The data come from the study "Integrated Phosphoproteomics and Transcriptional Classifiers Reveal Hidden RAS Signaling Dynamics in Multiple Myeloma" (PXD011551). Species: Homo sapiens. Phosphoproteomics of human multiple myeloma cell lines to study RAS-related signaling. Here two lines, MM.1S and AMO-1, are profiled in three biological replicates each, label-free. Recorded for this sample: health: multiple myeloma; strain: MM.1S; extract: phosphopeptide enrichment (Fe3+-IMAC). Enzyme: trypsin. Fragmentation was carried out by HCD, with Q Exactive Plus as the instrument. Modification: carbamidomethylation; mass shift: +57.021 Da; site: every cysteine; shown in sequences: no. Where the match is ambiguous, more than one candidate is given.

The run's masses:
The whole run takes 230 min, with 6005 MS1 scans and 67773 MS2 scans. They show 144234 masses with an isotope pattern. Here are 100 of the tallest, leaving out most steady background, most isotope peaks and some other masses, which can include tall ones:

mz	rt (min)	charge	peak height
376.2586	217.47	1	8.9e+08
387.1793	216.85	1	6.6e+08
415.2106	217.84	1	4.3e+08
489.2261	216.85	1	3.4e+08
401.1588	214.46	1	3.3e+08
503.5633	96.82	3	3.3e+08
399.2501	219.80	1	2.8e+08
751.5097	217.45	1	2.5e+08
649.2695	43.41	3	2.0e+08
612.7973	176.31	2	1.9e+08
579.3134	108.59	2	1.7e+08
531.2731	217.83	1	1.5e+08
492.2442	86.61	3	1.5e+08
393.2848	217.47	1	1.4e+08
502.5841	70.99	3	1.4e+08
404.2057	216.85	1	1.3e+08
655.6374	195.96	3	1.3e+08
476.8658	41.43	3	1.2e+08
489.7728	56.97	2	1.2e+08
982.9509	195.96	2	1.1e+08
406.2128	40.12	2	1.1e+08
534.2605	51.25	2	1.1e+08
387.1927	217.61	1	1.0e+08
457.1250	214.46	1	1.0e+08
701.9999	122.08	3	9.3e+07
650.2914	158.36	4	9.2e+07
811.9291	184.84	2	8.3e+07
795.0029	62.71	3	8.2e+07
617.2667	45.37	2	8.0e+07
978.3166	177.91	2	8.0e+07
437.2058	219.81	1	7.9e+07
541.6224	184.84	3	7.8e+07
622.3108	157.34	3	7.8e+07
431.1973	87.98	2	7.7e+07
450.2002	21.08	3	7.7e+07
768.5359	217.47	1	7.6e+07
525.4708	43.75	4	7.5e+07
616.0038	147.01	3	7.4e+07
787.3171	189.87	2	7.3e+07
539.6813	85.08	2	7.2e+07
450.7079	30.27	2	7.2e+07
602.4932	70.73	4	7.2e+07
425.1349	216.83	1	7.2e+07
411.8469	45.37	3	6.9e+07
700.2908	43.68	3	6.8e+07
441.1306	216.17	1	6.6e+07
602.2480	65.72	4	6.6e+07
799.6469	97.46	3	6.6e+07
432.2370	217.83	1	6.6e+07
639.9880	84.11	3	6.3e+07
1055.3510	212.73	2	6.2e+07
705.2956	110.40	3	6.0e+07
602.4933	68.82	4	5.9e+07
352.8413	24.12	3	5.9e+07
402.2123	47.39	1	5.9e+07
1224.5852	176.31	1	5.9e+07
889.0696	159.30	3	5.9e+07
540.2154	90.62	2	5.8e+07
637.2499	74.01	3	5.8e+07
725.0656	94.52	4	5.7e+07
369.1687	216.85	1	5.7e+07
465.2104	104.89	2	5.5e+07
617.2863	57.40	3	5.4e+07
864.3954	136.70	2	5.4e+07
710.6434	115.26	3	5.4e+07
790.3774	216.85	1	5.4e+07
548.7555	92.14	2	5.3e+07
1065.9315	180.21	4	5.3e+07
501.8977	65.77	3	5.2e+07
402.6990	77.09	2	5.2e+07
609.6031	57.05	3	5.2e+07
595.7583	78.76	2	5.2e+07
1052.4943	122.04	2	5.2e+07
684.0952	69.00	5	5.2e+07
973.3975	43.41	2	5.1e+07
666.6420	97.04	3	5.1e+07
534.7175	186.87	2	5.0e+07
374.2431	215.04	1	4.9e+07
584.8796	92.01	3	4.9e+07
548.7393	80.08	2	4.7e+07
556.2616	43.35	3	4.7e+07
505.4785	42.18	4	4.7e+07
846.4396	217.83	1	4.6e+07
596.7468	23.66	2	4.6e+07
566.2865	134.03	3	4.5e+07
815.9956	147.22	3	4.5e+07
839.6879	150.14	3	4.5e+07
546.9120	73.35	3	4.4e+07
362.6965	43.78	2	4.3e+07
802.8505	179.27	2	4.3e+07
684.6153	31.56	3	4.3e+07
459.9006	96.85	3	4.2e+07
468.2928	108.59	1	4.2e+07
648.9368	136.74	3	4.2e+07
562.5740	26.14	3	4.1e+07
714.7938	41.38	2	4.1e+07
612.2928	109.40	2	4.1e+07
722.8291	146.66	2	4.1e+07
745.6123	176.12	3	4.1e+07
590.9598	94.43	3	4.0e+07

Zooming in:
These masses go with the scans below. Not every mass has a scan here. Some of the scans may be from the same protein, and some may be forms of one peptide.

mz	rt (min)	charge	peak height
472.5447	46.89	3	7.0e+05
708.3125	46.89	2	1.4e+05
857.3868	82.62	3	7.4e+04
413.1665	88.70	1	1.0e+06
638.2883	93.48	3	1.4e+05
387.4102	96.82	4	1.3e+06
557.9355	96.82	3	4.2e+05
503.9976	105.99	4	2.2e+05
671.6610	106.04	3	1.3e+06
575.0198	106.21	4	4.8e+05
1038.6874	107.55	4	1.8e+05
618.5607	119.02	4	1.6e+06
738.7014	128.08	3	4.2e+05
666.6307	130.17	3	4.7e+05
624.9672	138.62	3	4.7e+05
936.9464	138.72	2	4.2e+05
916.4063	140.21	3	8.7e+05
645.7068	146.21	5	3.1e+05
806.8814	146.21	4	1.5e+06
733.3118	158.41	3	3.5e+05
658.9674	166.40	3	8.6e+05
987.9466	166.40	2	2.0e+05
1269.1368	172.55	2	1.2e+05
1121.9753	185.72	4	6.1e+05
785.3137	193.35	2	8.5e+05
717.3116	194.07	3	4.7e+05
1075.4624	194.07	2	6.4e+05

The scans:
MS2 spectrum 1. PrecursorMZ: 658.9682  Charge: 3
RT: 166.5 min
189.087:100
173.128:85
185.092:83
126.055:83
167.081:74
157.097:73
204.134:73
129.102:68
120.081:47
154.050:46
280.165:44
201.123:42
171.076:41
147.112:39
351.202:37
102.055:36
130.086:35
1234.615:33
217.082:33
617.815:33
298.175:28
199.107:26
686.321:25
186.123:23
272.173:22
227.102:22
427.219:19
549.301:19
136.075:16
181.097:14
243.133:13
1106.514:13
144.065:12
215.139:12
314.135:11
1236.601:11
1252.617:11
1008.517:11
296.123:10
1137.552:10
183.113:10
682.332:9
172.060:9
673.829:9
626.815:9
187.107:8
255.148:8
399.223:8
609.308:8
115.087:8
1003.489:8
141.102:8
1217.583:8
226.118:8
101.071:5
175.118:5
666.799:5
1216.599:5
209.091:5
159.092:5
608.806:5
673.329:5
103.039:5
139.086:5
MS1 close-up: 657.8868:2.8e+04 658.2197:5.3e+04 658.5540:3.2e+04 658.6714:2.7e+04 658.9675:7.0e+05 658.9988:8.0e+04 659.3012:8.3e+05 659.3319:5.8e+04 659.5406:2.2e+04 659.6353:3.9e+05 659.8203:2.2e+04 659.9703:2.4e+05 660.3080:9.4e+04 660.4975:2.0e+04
Identified fragments:
| m/z | ion |
|---|---|
| 147.112 | y1 +K |
| 204.134 | y2 +G |
| 351.202 | y3 +F |
| 549.301 | y5 +PT |
| 666.799 | y11^2+ |
| 217.082 | b2 +SE |
| 314.135 | b3 +P |
| 129.102 | y1-18 |
| 130.086 | y1-17 |
| 186.123 | y2-18 |
| 187.107 | y2-17 |
| 1008.517 | y9-98 |
| 1234.615 | y11-98 |
| 617.815 | y11-98^2+ |
| 682.332 | y12-98^2+ |
| 296.123 | b3-18 |
| 189.087 | a2 |
| 280.165 | internal PSL-18 |
| 298.175 | internal PSL |
| 427.219 | internal EPSL |
| 102.055 | Imm-E |
| 120.081 | Imm-F |
Putative peptide: SEPSLEPESFRS[+79.9663]PTFGK
How sure: probable
Next best: SEPSLEPES[+79.9663]FRSPTFGK - unlikely
Source protein: Palmitoyltransferase ZDHHC5 (ZDHHC5, Q9C0B5)

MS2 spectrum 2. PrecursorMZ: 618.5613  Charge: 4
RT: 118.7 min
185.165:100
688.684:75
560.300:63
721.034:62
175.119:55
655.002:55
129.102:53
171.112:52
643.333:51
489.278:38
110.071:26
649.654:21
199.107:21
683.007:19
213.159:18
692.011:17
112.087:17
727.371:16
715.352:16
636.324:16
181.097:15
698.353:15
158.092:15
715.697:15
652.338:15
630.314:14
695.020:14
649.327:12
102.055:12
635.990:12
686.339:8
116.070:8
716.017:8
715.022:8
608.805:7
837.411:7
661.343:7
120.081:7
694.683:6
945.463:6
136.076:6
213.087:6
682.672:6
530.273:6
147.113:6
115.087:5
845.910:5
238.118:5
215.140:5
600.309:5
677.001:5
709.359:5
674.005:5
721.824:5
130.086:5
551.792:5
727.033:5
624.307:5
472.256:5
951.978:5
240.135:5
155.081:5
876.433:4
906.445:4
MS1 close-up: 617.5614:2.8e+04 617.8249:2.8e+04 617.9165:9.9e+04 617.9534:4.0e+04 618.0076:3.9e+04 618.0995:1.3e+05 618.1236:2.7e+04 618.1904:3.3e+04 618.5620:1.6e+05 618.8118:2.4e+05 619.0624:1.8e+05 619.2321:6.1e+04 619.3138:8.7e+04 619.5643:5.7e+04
Identified fragments:
| m/z | ion |
|---|---|
| 175.119 | y1 +R |
| 489.278 | y4 +NLS |
| 560.300 | y9^2+ |
| 213.159 | b2 +LV |
| 158.092 | y1-17 |
| 472.256 | y4-17 |
| 906.445 | y7-17 |
| 551.792 | y9-17^2+ |
| 643.333 | y11-98^2+ |
| 185.165 | a2 |
| 102.055 | Imm-E |
| 110.071 | Imm-H |
| 112.087 | Imm-R-17 |
| 136.076 | Imm-Y |
Putative peptide: LVPTGPTHREPS[+79.9663]PVRYDNLSR
How sure: possible
Next best: LVPT[+79.9663]GPTHREPSPVRYDNLSR - unlikely; LVPTGPT[+79.9663]HREPSPVRYDNLSR - unlikely
Source protein: Palmitoyltransferase ZDHHC5 (ZDHHC5, Q9C0B5)

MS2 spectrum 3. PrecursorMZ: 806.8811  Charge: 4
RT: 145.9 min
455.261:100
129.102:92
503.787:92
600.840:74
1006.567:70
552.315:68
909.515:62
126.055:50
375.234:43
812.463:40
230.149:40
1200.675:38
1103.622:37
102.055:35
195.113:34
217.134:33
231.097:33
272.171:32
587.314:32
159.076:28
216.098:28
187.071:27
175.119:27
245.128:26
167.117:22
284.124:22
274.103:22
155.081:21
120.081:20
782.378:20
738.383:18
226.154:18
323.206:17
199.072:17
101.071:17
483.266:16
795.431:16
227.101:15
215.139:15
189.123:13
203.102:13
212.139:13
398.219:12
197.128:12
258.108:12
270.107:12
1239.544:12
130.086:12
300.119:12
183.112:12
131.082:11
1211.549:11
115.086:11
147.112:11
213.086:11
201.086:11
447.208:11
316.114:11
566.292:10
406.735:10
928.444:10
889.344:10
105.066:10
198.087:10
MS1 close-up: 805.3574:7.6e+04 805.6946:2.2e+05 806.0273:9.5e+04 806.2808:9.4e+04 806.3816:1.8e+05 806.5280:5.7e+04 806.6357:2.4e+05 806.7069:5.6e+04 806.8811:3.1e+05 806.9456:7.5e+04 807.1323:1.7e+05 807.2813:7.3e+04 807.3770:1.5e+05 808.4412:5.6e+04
Identified fragments:
| m/z | ion |
|---|---|
| 175.119 | y1 +R |
| 375.234 | y3 +LS |
| 587.314 | y5 +PD |
| 812.463 | y7 +PK |
| 406.735 | y7^2+ |
| 909.515 | y8 +P |
| 455.261 | y8^2+ |
| 1006.567 | y9 +P |
| 503.787 | y9^2+ |
| 1103.622 | y10 +P |
| 552.315 | y10^2+ |
| 1200.675 | y11 +P |
| 600.840 | y11^2+ |
| 795.431 | y7-17 |
| 398.219 | y7-17^2+ |
| 212.139 | b2-98 |
| 447.208 | b8-98^2+ |
| 131.082 | internal SA-28 |
| 159.076 | internal SA |
| 167.117 | internal PP-28 |
| 187.071 | internal AD |
| 195.113 | internal PP |
| 197.128 | internal IT-18 |
| 198.087 | internal SQ-18 |
| 201.086 | internal AE |
| 203.102 | internal TE-28 |
| 213.086 | internal PD |
| 215.139 | internal IT |
| 216.098 | internal SQ |
| 226.154 | internal PK |
| 227.101 | internal EP |
| 231.097 | internal TE |
| 258.108 | internal ADA |
| 274.103 | internal SAD |
| 316.114 | internal DAE |
| 323.206 | internal PPK |
| 101.071 | Imm-Q |
| 102.055 | Imm-E |
Putative peptide: T[+79.9663]KS[+79.9663]KGSLEITESQSADAEPPPPPKPDLSR via the M+2 peak
How sure: unlikely
Next best: TKS[+79.9663]KGS[+79.9663]LEITESQSADAEPPPPPKPDLSR via the M+2 peak - unlikely; T[+79.9663]KSKGS[+79.9663]LEITESQSADAEPPPPPKPDLSR via the M+2 peak - unlikely; TKSKGS[+79.9663]LEITESQS[+79.9663]ADAEPPPPPKPDLSR via the M+2 peak - unlikely
Source protein: Palmitoyltransferase ZDHHC5 (ZDHHC5, Q9C0B5), if the peptide is right

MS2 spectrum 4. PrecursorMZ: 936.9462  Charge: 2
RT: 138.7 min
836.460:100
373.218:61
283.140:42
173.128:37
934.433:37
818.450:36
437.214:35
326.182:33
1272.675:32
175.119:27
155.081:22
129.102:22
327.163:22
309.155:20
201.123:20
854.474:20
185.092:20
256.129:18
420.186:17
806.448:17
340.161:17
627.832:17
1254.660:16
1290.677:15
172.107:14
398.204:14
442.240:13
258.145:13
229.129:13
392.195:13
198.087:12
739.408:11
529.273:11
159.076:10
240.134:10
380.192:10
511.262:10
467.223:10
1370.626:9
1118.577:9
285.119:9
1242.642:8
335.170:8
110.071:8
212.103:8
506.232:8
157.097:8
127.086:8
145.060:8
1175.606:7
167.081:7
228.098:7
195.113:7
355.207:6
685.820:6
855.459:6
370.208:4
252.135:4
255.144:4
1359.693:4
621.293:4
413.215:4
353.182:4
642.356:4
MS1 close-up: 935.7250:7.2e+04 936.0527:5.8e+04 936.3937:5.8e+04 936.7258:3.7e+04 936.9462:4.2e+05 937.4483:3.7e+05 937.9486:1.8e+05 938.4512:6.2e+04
Identified fragments:
| m/z | ion |
|---|---|
| 175.119 | y1 +R |
| 373.218 | y3 +PT |
| 934.433 | y8 |
| 1370.626 | y13 |
| 685.820 | y13^2+ |
| 201.123 | b2 +SL |
| 258.145 | b3 +G |
| 355.207 | y3-18 |
| 442.240 | y4-98 |
| 529.273 | y5-98 |
| 642.356 | y6-98 |
| 739.408 | y7-98 |
| 836.460 | y8-98 |
| 1175.606 | y12-98 |
| 1272.675 | y13-98 |
| 1359.693 | y14-98 |
| 240.134 | b3-18 |
| 327.163 | b4-18 |
| 398.204 | b5-18 |
| 173.128 | a2 |
| 127.086 | internal PG-28 |
| 145.060 | internal GS |
| 155.081 | internal PG |
| 157.097 | internal SP-28 |
| 159.076 | internal SA |
| 167.081 | internal SP-18 |
| 185.092 | internal SP |
| 195.113 | internal PP |
| 212.103 | internal GPG |
| 252.135 | internal PGP |
| 256.129 | internal ASP |
| 283.140 | internal PGQ |
| 309.155 | internal PGPG |
| 340.161 | internal GPGQ |
| 380.192 | internal PGQP |
| 437.214 | internal PGPGQ |
Putative peptide: SLGSASPGPGQPPLSS[+79.9663]PTR
How sure: confident
Source protein: Palmitoyltransferase ZDHHC5 (ZDHHC5, Q9C0B5)

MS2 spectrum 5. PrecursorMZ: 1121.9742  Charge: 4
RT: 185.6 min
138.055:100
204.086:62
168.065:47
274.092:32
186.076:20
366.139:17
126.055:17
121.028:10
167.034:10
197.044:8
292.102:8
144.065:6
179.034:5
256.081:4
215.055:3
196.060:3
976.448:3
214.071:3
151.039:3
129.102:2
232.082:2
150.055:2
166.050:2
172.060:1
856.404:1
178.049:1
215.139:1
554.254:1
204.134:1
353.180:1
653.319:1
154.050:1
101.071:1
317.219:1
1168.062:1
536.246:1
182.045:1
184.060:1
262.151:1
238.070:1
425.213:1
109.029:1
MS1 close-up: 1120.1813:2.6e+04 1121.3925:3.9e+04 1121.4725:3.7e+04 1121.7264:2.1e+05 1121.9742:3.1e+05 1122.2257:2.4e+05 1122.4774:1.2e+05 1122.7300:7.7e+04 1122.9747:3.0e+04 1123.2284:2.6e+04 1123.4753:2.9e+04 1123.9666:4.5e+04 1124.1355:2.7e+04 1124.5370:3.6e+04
Identified fragments: no assignments
Putative peptide: no confident match

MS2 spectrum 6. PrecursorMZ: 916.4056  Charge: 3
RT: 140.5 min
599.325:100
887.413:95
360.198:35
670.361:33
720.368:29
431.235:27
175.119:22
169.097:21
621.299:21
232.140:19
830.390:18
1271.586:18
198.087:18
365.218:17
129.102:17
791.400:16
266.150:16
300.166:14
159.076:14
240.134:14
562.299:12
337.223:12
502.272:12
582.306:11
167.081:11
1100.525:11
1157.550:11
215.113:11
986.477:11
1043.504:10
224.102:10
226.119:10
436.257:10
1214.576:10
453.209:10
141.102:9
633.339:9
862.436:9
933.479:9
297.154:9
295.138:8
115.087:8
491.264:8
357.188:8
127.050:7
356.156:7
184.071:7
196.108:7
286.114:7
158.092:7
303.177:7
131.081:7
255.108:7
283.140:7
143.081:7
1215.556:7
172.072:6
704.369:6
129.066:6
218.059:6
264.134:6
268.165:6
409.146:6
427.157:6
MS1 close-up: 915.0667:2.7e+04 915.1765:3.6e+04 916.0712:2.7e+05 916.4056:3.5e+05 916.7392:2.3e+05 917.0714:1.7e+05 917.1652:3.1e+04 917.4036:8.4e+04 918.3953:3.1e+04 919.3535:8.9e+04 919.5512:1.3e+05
Identified fragments: no assignments
Putative peptide: no confident match

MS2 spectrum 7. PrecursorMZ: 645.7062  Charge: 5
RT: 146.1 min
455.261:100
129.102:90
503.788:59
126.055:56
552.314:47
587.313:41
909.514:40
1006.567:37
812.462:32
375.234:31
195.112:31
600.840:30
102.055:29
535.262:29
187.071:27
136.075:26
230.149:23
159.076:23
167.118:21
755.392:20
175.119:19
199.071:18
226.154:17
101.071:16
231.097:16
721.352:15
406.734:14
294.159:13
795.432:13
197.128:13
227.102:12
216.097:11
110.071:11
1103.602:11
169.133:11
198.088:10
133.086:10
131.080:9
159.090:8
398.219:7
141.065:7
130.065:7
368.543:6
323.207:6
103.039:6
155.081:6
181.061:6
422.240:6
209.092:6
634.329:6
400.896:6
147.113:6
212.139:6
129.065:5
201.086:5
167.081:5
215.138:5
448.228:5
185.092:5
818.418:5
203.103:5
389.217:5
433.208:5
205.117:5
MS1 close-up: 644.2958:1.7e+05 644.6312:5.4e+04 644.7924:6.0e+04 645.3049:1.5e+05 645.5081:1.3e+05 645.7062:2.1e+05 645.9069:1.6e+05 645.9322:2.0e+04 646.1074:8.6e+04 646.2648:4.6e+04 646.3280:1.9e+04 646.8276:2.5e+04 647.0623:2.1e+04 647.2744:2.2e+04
Identified fragments:
| m/z | ion |
|---|---|
| 175.119 | y1 +R |
| 375.234 | y3 +LS |
| 587.313 | y5 +PD |
| 294.159 | y5^2+ |
| 812.462 | y7 +PK |
| 406.734 | y7^2+ |
| 909.514 | y8 +P |
| 455.261 | y8^2+ |
| 1006.567 | y9 +P |
| 503.788 | y9^2+ |
| 552.314 | y10^2+ +P |
| 368.543 | y10^3+ |
| 600.840 | y11^2+ +P |
| 400.896 | y11^3+ |
| 230.149 | b2 +TK |
| 795.432 | y7-17 |
| 398.219 | y7-17^2+ |
| 212.139 | b2-18 |
| 159.076 | internal AD-28 |
| 167.118 | internal PP-28 |
| 187.071 | internal AD |
| 195.112 | internal PP |
| 197.128 | internal IT-18 |
| 198.088 | internal SQ-18 |
| 201.086 | internal AE |
| 203.103 | internal TE-28 |
| 209.092 | internal EP-18 |
| 215.138 | internal IT |
| 216.097 | internal SQ |
| 226.154 | internal PK |
| 227.102 | internal EP |
| 231.097 | internal TE |
| 323.207 | internal PPK |
| 389.217 | internal PPPP |
| 101.071 | Imm-Q |
| 102.055 | Imm-E |
Putative peptide: TKSKGS[+79.9663]LEITESQS[+79.9663]ADAEPPPPPKPDLSR via the M+2 peak
How sure: unlikely
Next best: TKSKGS[+79.9663]LEITES[+79.9663]QSADAEPPPPPKPDLSR via the M+2 peak - unlikely; TKS[+79.9663]KGSLEITESQS[+79.9663]ADAEPPPPPKPDLSR via the M+2 peak - unlikely; TKSKGSLEIT[+79.9663]ESQS[+79.9663]ADAEPPPPPKPDLSR via the M+2 peak - unlikely
Source protein: Palmitoyltransferase ZDHHC5 (ZDHHC5, Q9C0B5), if the peptide is right

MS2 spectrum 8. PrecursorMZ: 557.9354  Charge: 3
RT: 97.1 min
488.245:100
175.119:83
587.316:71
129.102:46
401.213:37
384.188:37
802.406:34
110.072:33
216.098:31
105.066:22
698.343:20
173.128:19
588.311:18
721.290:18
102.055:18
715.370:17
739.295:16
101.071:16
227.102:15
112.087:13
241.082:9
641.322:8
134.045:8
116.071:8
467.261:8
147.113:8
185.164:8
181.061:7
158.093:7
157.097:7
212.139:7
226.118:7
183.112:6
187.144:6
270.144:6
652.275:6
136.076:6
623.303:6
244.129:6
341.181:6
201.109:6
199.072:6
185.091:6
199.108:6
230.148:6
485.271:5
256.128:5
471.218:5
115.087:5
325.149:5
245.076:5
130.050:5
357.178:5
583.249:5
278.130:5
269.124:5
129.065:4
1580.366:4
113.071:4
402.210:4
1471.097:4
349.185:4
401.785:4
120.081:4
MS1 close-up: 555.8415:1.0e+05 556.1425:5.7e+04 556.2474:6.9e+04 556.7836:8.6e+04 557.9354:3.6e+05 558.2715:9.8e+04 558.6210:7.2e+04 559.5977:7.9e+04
Identified fragments:
| m/z | ion |
|---|---|
| 175.119 | y1 +R |
| 401.213 | y3 +PE |
| 201.109 | y3^2+ |
| 488.245 | y4 +S |
| 587.316 | y5 +V |
| 715.370 | y6 +Q |
| 802.406 | y7 +S |
| 230.148 | b2 +KT |
| 583.249 | b5 +S[+79.9663]SV |
| 158.093 | y1-17 |
| 384.188 | y3-17 |
| 471.218 | y4-17 |
| 698.343 | y6-17 |
| 349.185 | y6-18^2+ |
| 212.139 | b2-18 |
| 485.271 | b5-98 |
| 652.275 | b6-18 |
| 739.295 | b7-18 |
| 157.097 | internal SP-28 |
| 185.091 | internal SP |
| 199.108 | internal PE-28 |
| 216.098 | internal SQ |
| 227.102 | internal PE |
| 101.071 | Imm-Q |
| 102.055 | Imm-E |
| 112.087 | Imm-R-17 |
Putative peptide: KTS[+79.9663]SVSSISQVSPER
How sure: possible
Next best: KTSS[+79.9663]VSSISQVSPER - unlikely
Source protein: Phosphatidylinositol 4-kinase alpha (PI4KA, P42356)

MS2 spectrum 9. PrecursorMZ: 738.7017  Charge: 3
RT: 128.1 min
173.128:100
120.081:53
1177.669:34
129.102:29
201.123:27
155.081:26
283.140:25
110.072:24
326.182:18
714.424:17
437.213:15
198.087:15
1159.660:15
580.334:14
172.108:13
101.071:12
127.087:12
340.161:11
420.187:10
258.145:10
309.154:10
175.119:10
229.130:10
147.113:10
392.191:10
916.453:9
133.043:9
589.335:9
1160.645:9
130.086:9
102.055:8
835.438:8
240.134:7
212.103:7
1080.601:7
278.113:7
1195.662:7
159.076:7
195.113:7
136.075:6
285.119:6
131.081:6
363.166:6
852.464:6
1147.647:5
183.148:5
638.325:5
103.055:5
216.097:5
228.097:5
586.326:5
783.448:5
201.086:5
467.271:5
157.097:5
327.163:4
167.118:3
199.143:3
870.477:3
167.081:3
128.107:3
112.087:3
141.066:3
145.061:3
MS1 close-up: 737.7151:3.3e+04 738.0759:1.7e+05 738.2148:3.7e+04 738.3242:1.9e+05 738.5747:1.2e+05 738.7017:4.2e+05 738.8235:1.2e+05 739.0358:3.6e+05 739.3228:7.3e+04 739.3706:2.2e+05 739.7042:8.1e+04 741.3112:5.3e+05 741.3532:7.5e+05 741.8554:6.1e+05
Against scan 4, the neutral mass is about 341.21 Da heavier. Recurring here: scan 4's b2 and b3. Moved by the same mass: scan 4's y3 to 714.424 (y7 here).
Identified fragments:
| m/z | ion |
|---|---|
| 147.113 | y1 +K |
| 714.424 | y7 |
| 638.325 | y12^2+ |
| 201.123 | b2 +SL |
| 258.145 | b3 +G |
| 129.102 | y1-18 |
| 130.086 | y1-17 |
| 783.448 | y8-98 |
| 870.477 | y9-98 |
| 1177.669 | y12-98 |
| 589.335 | y12-98^2+ |
| 240.134 | b3-18 |
| 327.163 | b4-18 |
| 173.128 | a2 |
| 198.087 | internal GSA-18 |
| 212.103 | internal GPG |
| 216.097 | internal GSA |
| 283.140 | internal PGQ |
| 309.154 | internal PGPG |
| 340.161 | internal GPGQ |
| 437.213 | internal PGPGQ |
| 101.071 | Imm-Q |
| 112.087 | Imm-R-17 |
Putative peptide: SLGSASPGPGQPPLSS[+79.9663]PTRGGVK
How sure: probable
Source protein: Palmitoyltransferase ZDHHC5 (ZDHHC5, Q9C0B5)

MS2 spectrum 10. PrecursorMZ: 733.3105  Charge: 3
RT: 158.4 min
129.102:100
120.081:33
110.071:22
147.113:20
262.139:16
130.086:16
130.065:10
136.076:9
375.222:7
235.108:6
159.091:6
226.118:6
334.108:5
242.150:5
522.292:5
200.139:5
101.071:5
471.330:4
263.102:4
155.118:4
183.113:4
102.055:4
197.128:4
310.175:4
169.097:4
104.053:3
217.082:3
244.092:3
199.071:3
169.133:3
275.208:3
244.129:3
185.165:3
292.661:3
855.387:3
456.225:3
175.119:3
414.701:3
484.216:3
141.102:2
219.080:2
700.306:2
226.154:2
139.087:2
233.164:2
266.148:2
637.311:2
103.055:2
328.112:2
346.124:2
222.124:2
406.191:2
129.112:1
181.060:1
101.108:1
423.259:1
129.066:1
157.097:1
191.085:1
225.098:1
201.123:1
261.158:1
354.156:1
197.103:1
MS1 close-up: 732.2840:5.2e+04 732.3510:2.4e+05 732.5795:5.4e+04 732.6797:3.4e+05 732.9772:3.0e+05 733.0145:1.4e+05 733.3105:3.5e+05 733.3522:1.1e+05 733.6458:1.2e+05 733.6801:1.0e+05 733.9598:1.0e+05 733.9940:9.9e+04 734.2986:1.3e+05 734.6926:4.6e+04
Identified fragments:
| m/z | ion |
|---|---|
| 147.113 | y1 +K |
| 262.139 | y2 +D |
| 375.222 | y3 +L |
| 522.292 | y4 +F |
| 637.311 | y5 +D |
| 855.387 | y7 +SM |
| 200.139 | b2 +KA |
| 129.102 | y1-18 |
| 130.086 | y1-17 |
| 244.129 | y2-18 |
| 183.113 | b2-17 |
| 414.701 | b8-98^2+ |
| 101.108 | a1 |
| 328.112 | internal SEE-18 |
| 334.108 | internal SMD |
| 346.124 | internal SEE |
| 102.055 | Imm-E |
| 104.053 | Imm-M |
| 110.071 | Imm-H |
| 120.081 | Imm-F |
Putative peptide: KATSSHFS[+79.9663]ASEESMDFLDK via the M+1 peak
How sure: possible
Next best: KATSS[+79.9663]HFSASEESMDFLDK via the M+1 peak - unlikely; KATS[+79.9663]SHFSASEESMDFLDK via the M+1 peak - unlikely; KATSSHFSAS[+79.9663]EESMDFLDK via the M+1 peak - unlikely
Source protein: MYND-type zinc finger-containing chromatin reader ZMYND8 (ZMYND8, Q9ULU4), if the peptide is right

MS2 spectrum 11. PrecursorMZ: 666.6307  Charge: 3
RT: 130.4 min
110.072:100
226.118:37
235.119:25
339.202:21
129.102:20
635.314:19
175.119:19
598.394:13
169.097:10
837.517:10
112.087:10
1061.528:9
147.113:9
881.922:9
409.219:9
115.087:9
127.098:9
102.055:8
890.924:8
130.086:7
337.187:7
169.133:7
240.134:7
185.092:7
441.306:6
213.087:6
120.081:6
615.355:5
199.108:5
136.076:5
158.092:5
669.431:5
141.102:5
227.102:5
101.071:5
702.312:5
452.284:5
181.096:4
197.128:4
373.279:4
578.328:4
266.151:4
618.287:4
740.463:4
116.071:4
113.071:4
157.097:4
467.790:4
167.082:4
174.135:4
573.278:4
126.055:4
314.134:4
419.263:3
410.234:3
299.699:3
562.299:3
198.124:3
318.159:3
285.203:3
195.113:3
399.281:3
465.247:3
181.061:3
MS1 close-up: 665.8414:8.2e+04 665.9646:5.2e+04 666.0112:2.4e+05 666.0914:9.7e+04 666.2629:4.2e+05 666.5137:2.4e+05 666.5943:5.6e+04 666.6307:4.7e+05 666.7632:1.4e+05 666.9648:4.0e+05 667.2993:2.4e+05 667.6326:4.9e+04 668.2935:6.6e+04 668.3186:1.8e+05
Identified fragments:
| m/z | ion |
|---|---|
| 175.119 | y1 +R |
| 409.219 | y3 +SF |
| 635.314 | y5 +PE |
| 318.159 | y5^2+ |
| 1061.528 | y9 |
| 235.119 | b2 +HP |
| 158.092 | y1-17 |
| 618.287 | y5-17 |
| 881.922 | y15-98^2+ |
| 314.134 | internal EPS |
| 102.055 | Imm-E |
| 110.072 | Imm-H |
| 112.087 | Imm-R-17 |
| 120.081 | Imm-F |
| 136.076 | Imm-Y |
Putative peptide: HPSYRS[+79.9663]EPSLEPESFR
How sure: possible
Next best: HPS[+79.9663]YRSEPSLEPESFR - unlikely; HPSY[+79.9663]RSEPSLEPESFR - unlikely
Source protein: Palmitoyltransferase ZDHHC5 (ZDHHC5, Q9C0B5)

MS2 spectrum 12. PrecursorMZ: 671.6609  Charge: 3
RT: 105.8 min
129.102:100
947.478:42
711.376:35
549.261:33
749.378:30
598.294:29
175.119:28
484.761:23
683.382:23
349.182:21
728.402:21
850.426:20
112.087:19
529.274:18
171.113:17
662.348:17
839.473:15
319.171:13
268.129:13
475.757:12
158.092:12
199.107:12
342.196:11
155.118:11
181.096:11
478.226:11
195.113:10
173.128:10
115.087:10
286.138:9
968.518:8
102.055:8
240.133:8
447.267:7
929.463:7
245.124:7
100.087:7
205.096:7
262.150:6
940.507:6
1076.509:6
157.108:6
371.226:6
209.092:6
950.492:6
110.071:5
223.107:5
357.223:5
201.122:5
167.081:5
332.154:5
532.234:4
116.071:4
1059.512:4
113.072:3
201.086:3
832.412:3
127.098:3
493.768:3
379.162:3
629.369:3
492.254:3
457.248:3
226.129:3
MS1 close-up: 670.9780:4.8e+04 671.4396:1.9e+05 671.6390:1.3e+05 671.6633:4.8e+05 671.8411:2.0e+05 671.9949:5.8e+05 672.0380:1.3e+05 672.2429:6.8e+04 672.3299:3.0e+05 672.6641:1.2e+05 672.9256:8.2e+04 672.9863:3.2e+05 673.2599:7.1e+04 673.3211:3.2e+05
Identified fragments:
| m/z | ion |
|---|---|
| 175.119 | y1 +R |
| 262.150 | y2 +S |
| 349.182 | y3 +S |
| 478.226 | y4 +E |
| 549.261 | y5 +A |
| 662.348 | y6 +I |
| 749.378 | y7 +S |
| 850.426 | y8 +T |
| 947.478 | y9 +P |
| 201.122 | b2 +LS |
| 357.223 | b3 +R |
| 529.274 | b5 +GD |
| 157.108 | y1-18 |
| 158.092 | y1-17 |
| 245.124 | y2-17 |
| 332.154 | y3-17 |
| 532.234 | y5-17 |
| 832.412 | y8-18 |
| 929.463 | y9-18 |
| 598.294 | b6-98 |
| 711.376 | b7-98 |
| 839.473 | b8-98 |
| 968.518 | b9-98 |
| 484.761 | b9-98^2+ |
| 173.128 | a2 |
| 171.113 | internal PT-28 |
| 181.096 | internal PT-18 |
| 199.107 | internal PT |
| 201.086 | internal AE |
| 268.129 | internal PTS-18 |
| 286.138 | internal PTS |
| 371.226 | internal LKE |
| 102.055 | Imm-E |
| 112.087 | Imm-R-17 |
Putative peptide: LSRGDS[+79.9663]LKEPTSIAESSR
How sure: confident
Source protein: Palmitoyltransferase ZDHHC5 (ZDHHC5, Q9C0B5)

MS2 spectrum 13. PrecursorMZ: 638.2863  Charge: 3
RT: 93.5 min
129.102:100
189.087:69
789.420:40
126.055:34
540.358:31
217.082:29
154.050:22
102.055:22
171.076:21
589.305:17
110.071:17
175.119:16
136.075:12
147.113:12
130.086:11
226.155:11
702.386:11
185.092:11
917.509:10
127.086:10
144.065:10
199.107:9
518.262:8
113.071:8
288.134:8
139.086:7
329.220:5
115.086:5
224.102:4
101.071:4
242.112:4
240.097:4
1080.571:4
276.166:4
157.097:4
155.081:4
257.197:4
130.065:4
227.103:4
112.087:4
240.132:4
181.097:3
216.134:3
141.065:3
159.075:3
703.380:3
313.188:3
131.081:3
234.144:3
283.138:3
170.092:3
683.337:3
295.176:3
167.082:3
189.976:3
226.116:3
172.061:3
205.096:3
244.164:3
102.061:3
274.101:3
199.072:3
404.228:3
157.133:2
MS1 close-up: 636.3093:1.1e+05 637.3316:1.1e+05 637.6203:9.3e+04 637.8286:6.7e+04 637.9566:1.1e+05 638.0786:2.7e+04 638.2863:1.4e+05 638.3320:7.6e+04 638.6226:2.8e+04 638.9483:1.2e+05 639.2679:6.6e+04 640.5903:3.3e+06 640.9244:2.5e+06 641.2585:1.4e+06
Identified fragments:
| m/z | ion |
|---|---|
| 175.119 | y1 +R |
| 276.166 | y2 +T |
| 404.228 | y3 +Q |
| 518.262 | y4 +N |
| 589.305 | y5 +A |
| 702.386 | y6 +L |
| 789.420 | y7 +S |
| 917.509 | y8 +K |
| 1080.571 | y9 +Y |
| 217.082 | b2 +SE |
| 274.101 | b3 +G |
| 199.072 | b2-18 |
| 189.087 | a2 |
| 329.220 | internal KSL |
| 101.071 | Imm-Q |
| 102.055 | Imm-E |
| 112.087 | Imm-R-17 |
| 136.075 | Imm-Y |
Putative peptide: SEGTTS[+79.9663]TSYKSLANQTR via the M+2 peak
How sure: unlikely
Next best: SEGTT[+79.9663]STSYKSLANQTR via the M+2 peak - unlikely; SEGT[+79.9663]TSTSYKSLANQTR via the M+2 peak - unlikely; SEGTTSTS[+79.9663]YKSLANQTR via the M+2 peak - unlikely
Source protein: Palmitoyltransferase ZDHHC5 (ZDHHC5, Q9C0B5)

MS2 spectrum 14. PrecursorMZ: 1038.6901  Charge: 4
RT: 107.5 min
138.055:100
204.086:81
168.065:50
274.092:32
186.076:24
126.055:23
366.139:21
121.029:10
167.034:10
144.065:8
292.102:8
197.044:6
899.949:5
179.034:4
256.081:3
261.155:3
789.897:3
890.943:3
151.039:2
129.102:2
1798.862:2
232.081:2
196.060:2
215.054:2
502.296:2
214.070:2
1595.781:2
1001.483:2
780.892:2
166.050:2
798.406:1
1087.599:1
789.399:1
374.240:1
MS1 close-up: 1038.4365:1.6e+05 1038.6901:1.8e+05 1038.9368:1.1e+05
Identified fragments:
| m/z | ion |
|---|---|
| 261.155 | y2 +NK |
| 374.240 | y3 +I |
| 502.296 | y4 +Q |
| 1087.599 | y11 |
| 129.102 | y1-18 |
| 138.055 | HexNAc fragment |
| 144.065 | HexNAc fragment |
| 168.065 | HexNAc-2H2O |
| 186.076 | HexNAc-H2O |
| 204.086 | HexNAc |
| 366.139 | HexHexNAc |
| 798.406 | Y0^2+ |
| 899.949 | Y1^2+ |
| 1001.483 | Y2^2+ |
| 1798.862 | Y1 |
Putative peptide: EAGNHTSGAGLVQINK with an N-glycan of about 2556 Da, composition not settled
How sure: probable
Source protein: Cation-dependent mannose-6-phosphate receptor (M6PR, P20645)

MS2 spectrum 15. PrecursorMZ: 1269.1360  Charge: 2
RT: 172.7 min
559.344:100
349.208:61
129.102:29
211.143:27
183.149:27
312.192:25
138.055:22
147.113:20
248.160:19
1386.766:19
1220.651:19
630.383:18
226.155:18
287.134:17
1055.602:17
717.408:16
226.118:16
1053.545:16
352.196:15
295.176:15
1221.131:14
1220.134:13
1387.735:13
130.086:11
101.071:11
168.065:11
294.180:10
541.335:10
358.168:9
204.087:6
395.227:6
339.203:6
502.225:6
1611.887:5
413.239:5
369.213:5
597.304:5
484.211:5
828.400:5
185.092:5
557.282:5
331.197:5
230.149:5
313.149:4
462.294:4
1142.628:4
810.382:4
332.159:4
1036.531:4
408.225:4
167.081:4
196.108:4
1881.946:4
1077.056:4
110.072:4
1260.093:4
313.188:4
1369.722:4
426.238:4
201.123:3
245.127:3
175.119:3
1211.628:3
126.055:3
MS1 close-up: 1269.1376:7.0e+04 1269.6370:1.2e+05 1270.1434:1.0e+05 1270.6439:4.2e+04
Identified fragments:
| m/z | ion |
|---|---|
| 147.113 | y1 +K |
| 248.160 | y2 +T |
| 349.208 | y3 +T |
| 462.294 | y4 +I |
| 559.344 | y5 +P |
| 630.383 | y6 +A |
| 717.408 | y7 +S |
| 1055.602 | y10 +PQL |
| 1142.628 | y11 +S |
| 1386.766 | y13 +PF |
| 1611.887 | y15 +PK |
| 287.134 | b3 +TGQ |
| 358.168 | b4 +A |
| 502.225 | b6 +GS |
| 129.102 | y1-18 |
| 130.086 | y1-17 |
| 230.149 | y2-18 |
| 331.197 | y3-18 |
| 541.335 | y5-18 |
| 1369.722 | y13-17 |
| 484.211 | b6-18 |
| 597.304 | b7-18 |
| 828.400 | b10-98 |
| 1053.545 | b12-98 |
| 1220.134 | p-98^2+ |
| 167.081 | internal SP-18 |
| 183.149 | internal PI-28 |
| 185.092 | internal SP |
| 201.123 | internal SL |
| 211.143 | internal PI |
| 226.118 | internal PQ |
| 226.155 | internal PK |
| 245.127 | internal PF |
| 294.180 | internal PIT-18 |
| 312.192 | internal PIT |
| 313.149 | internal SPQ |
| 332.159 | internal PFS |
| 339.203 | internal PQL |
| 369.213 | internal LSAP |
| 413.239 | internal PITT |
| 426.238 | internal SPQL |
| 101.071 | Imm-Q |
Putative peptide: TGQAGSLSGS[+79.9663]PKPFSPQLSAPITTK
How sure: likely
Next best: TGQAGSLS[+79.9663]GSPKPFSPQLSAPITTK - unlikely
Source protein: MYND-type zinc finger-containing chromatin reader ZMYND8 (ZMYND8, Q9ULU4)

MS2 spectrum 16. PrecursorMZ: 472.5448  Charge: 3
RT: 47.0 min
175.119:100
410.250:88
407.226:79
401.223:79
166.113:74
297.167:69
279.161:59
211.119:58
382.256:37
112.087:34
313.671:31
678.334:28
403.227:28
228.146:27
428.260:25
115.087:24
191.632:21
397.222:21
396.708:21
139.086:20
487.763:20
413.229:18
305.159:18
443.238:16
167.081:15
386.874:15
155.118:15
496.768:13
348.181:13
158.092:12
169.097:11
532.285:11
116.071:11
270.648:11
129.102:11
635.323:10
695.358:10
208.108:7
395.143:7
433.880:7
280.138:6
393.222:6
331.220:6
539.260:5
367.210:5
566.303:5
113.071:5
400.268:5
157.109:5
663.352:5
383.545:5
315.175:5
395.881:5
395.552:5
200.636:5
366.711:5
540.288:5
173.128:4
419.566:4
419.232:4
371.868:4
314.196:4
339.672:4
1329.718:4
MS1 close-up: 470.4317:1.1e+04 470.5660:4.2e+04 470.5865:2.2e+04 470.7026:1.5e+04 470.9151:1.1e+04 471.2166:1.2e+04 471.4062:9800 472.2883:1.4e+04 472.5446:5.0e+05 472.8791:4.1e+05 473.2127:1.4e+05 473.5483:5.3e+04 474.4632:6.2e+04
Identified fragments:
| m/z | ion |
|---|---|
| 175.119 | y1 +R |
| 331.220 | y2 +R |
| 166.113 | y2^2+ |
| 279.161 | y4^2+ +PE |
| 228.146 | b2 +AR |
| 395.143 | b3 +S[+79.9663] |
| 157.109 | y1-18 |
| 158.092 | y1-17 |
| 314.196 | y2-17 |
| 443.238 | y3-17 |
| 540.288 | y4-17 |
| 270.648 | y4-17^2+ |
| 313.671 | y5-98^2+ |
| 211.119 | b2-17 |
| 297.167 | b3-98 |
| 410.250 | b4-98 |
| 112.087 | Imm-R-17 |
Putative peptide: ARS[+79.9663]LPSS[+79.9663]PERR
How sure: probable
Next best: ARSLPS[+79.9663]S[+79.9663]PERR - unlikely
Source protein: Protein phosphatase 1 regulatory subunit 3D (PPP1R3D, O95685)

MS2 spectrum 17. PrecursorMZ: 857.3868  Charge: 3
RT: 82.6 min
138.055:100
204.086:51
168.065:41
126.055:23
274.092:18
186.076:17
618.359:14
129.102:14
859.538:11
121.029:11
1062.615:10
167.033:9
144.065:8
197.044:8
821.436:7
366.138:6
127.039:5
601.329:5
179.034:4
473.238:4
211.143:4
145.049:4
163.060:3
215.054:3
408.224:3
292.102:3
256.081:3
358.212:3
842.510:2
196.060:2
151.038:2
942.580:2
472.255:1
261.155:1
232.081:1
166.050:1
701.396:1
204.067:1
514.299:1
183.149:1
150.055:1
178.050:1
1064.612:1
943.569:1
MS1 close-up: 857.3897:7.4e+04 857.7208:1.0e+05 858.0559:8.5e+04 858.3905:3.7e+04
Identified fragments:
| m/z | ion |
|---|---|
| 261.155 | y2 +NK |
| 408.224 | y3 +F |
| 618.359 | y5 +PL |
| 129.102 | y1-18 |
| 601.329 | y5-17 |
| 138.055 | HexNAc fragment |
| 144.065 | HexNAc fragment |
| 168.065 | HexNAc-2H2O |
| 186.076 | HexNAc-H2O |
| 204.086 | HexNAc |
| 274.092 | NeuAc-H2O |
| 292.102 | NeuAc |
| 366.138 | HexHexNAc |
| 859.538 | Y0 |
| 1062.615 | Y1 |
| 183.149 | internal PL-28 |
| 211.143 | internal PL |
| 358.212 | internal PLF |
| 472.255 | internal PLFN |
Putative peptide: LKPLFN[+1710.5977]K
How sure: probable
Source protein: Cation-dependent mannose-6-phosphate receptor (M6PR, P20645)

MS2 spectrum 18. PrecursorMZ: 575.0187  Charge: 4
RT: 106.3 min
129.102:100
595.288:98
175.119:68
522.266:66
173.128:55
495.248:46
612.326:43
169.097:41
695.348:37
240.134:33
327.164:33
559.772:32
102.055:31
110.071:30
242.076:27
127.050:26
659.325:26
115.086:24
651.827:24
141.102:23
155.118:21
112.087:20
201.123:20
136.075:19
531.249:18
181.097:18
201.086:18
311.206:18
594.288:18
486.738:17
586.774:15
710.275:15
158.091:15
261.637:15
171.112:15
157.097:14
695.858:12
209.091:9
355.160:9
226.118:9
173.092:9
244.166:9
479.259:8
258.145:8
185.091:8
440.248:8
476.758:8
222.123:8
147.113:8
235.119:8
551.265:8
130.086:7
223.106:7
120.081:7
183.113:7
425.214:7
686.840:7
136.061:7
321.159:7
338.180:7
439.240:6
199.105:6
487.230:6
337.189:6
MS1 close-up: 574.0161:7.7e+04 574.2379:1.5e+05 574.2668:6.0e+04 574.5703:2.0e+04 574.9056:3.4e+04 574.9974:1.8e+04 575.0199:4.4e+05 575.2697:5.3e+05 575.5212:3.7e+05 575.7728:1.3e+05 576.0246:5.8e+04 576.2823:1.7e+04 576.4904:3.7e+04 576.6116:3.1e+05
Identified fragments:
| m/z | ion |
|---|---|
| 175.119 | y1 +R |
| 338.180 | y2 +Y |
| 425.214 | y3 +S |
| 522.266 | y4 +P |
| 261.637 | y4^2+ |
| 659.325 | y5 +H |
| 495.248 | y8^2+ +SSR |
| 559.772 | y9^2+ +E |
| 595.288 | y10^2+ +A |
| 651.827 | y11^2+ +I |
| 695.348 | y12^2+ +S |
| 710.275 | b6 |
| 158.091 | y1-17 |
| 321.159 | y2-17 |
| 486.738 | y8-17^2+ |
| 586.774 | y10-17^2+ |
| 686.840 | y12-17^2+ |
| 242.076 | b3-98 |
| 355.160 | b4-98 |
| 157.097 | internal PS-28 |
| 171.112 | internal PT-28 |
| 173.092 | internal AE-28 |
| 173.128 | internal SI-28 |
| 181.097 | internal PT-18 |
| 183.113 | internal SI-18 |
| 185.091 | internal PS |
| 199.105 | internal PT |
| 201.086 | internal AE |
| 201.123 | internal SI |
| 235.119 | internal HP |
| 240.134 | internal KE-18 |
| 258.145 | internal KE |
| 102.055 | Imm-E |
| 110.071 | Imm-H |
| 112.087 | Imm-R-17 |
| 136.075 | Imm-Y |
Putative peptide: GDS[+79.9663]LKEPTSIAESSRHPSYR
How sure: confident
Source protein: Palmitoyltransferase ZDHHC5 (ZDHHC5, Q9C0B5)

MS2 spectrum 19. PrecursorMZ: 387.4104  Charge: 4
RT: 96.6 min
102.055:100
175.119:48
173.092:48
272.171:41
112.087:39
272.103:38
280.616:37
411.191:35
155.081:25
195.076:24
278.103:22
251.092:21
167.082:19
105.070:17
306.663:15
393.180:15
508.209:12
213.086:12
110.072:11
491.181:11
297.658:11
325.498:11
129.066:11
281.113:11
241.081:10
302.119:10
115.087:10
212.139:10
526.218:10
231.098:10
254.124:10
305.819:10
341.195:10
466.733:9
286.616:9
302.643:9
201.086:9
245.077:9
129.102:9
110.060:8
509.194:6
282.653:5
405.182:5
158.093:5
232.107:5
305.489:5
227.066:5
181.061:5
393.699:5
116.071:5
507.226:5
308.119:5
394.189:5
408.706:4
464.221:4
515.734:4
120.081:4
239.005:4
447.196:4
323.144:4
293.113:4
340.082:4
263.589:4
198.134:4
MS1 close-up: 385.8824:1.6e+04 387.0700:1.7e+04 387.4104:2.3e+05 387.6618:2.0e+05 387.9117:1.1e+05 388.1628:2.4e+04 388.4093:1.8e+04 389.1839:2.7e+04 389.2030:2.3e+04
Identified fragments: no assignments
Putative peptide: unknown

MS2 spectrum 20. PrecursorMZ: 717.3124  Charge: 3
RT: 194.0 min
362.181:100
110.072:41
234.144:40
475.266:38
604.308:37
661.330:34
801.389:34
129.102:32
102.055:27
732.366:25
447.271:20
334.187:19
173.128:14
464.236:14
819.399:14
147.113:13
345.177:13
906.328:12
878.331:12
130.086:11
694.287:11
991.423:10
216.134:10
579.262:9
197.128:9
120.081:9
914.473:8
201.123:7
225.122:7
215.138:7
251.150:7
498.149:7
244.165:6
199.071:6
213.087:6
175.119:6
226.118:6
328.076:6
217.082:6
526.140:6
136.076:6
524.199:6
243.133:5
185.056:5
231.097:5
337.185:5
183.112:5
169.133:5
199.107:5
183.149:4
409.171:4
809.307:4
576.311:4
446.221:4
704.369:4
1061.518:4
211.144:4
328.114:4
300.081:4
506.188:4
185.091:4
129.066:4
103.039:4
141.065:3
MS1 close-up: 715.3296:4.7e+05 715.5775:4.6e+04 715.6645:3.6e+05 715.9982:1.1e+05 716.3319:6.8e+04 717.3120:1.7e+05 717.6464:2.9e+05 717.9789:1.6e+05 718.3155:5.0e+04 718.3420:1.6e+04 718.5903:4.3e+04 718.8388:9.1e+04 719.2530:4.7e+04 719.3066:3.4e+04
Identified fragments:
| m/z | ion |
|---|---|
| 147.113 | y1 +K |
| 234.144 | y2 +S |
| 464.236 | y4 +TE |
| 579.262 | y5 +D |
| 694.287 | y6 +D |
| 225.122 | b2 +[-17.0265]-QL |
| 362.181 | b3 +H |
| 475.266 | b4 +L |
| 604.308 | b5 +E |
| 661.330 | b6 +G |
| 732.366 | b7 +A |
| 819.399 | b8 +S |
| 1061.518 | b10 +LE |
| 129.102 | y1-18 |
| 130.086 | y1-17 |
| 216.134 | y2-18 |
| 345.177 | y3-18 |
| 446.221 | y4-18 |
| 878.331 | y8-98 |
| 991.423 | y9-98 |
| 801.389 | b8-18 |
| 914.473 | b9-18 |
| 197.128 | a2 |
| 334.187 | a3 |
| 447.271 | a4 |
| 576.311 | a5 |
| 704.369 | a7 |
| 129.066 | internal GA |
| 173.128 | internal SL-28 |
| 183.112 | internal SL-18 |
| 199.071 | internal DT-18 |
| 201.123 | internal SL |
| 213.087 | internal TE-18 |
| 215.138 | internal LE-28 |
| 217.082 | internal DT |
| 231.097 | internal TE |
| 243.133 | internal LE |
| 251.150 | internal LH |
| 102.055 | Imm-E |
| 110.072 | Imm-H |
Putative peptide: [-17.0265]-QLHLEGASLELS[+79.9663]DDDTESK
How sure: confident
Source protein: Myosin-10 (MYH10, P35580)

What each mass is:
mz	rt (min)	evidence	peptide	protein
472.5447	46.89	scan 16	ARS[+79.9663]LPSS[+79.9663]PERR (site uncertain)	PPP1R3D
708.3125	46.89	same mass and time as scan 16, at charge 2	ARS[+79.9663]LPSS[+79.9663]PERR (site uncertain)	PPP1R3D
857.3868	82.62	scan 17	LKPLFN[+1710.5977]K	M6PR
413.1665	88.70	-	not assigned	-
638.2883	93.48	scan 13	SEGTTS[+79.9663]TSYKSLANQTR via the M+2 peak (site uncertain)	ZDHHC5
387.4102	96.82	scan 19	not assigned	-
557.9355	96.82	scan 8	KTS[+79.9663]SVSSISQVSPER (site uncertain)	PI4KA
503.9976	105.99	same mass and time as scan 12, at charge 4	LSRGDS[+79.9663]LKEPTSIAESSR	ZDHHC5
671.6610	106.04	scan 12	LSRGDS[+79.9663]LKEPTSIAESSR	ZDHHC5
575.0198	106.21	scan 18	GDS[+79.9663]LKEPTSIAESSRHPSYR	ZDHHC5
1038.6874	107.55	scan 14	EAGNHTSGAGLVQINK with an N-glycan of about 2556 Da, composition not settled	M6PR
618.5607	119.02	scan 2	LVPTGPTHREPS[+79.9663]PVRYDNLSR (site uncertain)	ZDHHC5
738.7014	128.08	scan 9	SLGSASPGPGQPPLSS[+79.9663]PTRGGVK	ZDHHC5
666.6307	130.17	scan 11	HPSYRS[+79.9663]EPSLEPESFR (site uncertain)	ZDHHC5
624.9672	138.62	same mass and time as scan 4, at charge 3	SLGSASPGPGQPPLSS[+79.9663]PTR	ZDHHC5
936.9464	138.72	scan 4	SLGSASPGPGQPPLSS[+79.9663]PTR	ZDHHC5
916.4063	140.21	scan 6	not assigned	-
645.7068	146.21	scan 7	TKSKGS[+79.9663]LEITESQS[+79.9663]ADAEPPPPPKPDLSR via the M+2 peak (only a guess)	ZDHHC5, if the peptide is right
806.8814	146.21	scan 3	T[+79.9663]KS[+79.9663]KGSLEITESQSADAEPPPPPKPDLSR via the M+2 peak (only a guess)	ZDHHC5, if the peptide is right
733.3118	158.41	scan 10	KATSSHFS[+79.9663]ASEESMDFLDK via the M+1 peak (only a guess)	ZMYND8, if the peptide is right
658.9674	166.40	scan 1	SEPSLEPESFRS[+79.9663]PTFGK (site uncertain)	ZDHHC5
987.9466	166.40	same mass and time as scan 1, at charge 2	SEPSLEPESFRS[+79.9663]PTFGK (site uncertain)	ZDHHC5
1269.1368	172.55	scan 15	TGQAGSLSGS[+79.9663]PKPFSPQLSAPITTK (site uncertain)	ZMYND8
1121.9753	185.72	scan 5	not assigned	-
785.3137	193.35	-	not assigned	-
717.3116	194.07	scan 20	[-17.0265]-QLHLEGASLELS[+79.9663]DDDTESK	MYH10
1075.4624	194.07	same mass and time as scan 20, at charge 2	[-17.0265]-QLHLEGASLELS[+79.9663]DDDTESK	MYH10

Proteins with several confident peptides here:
- Scans 1, 2, 4, 9, 11, 12, 13 and 18: 8 peptides of Palmitoyltransferase ZDHHC5 (ZDHHC5, Q9C0B5). These scans cover residues 375-414, 448-464, 518-538 and 679-701 of its 715 residues. Scans 3 and 7 may belong here too.
- Scans 14 and 17: 2 peptides of Cation-dependent mannose-6-phosphate receptor (M6PR, P20645). These scans cover residues 52-58 and 80-95 of its 277 residues.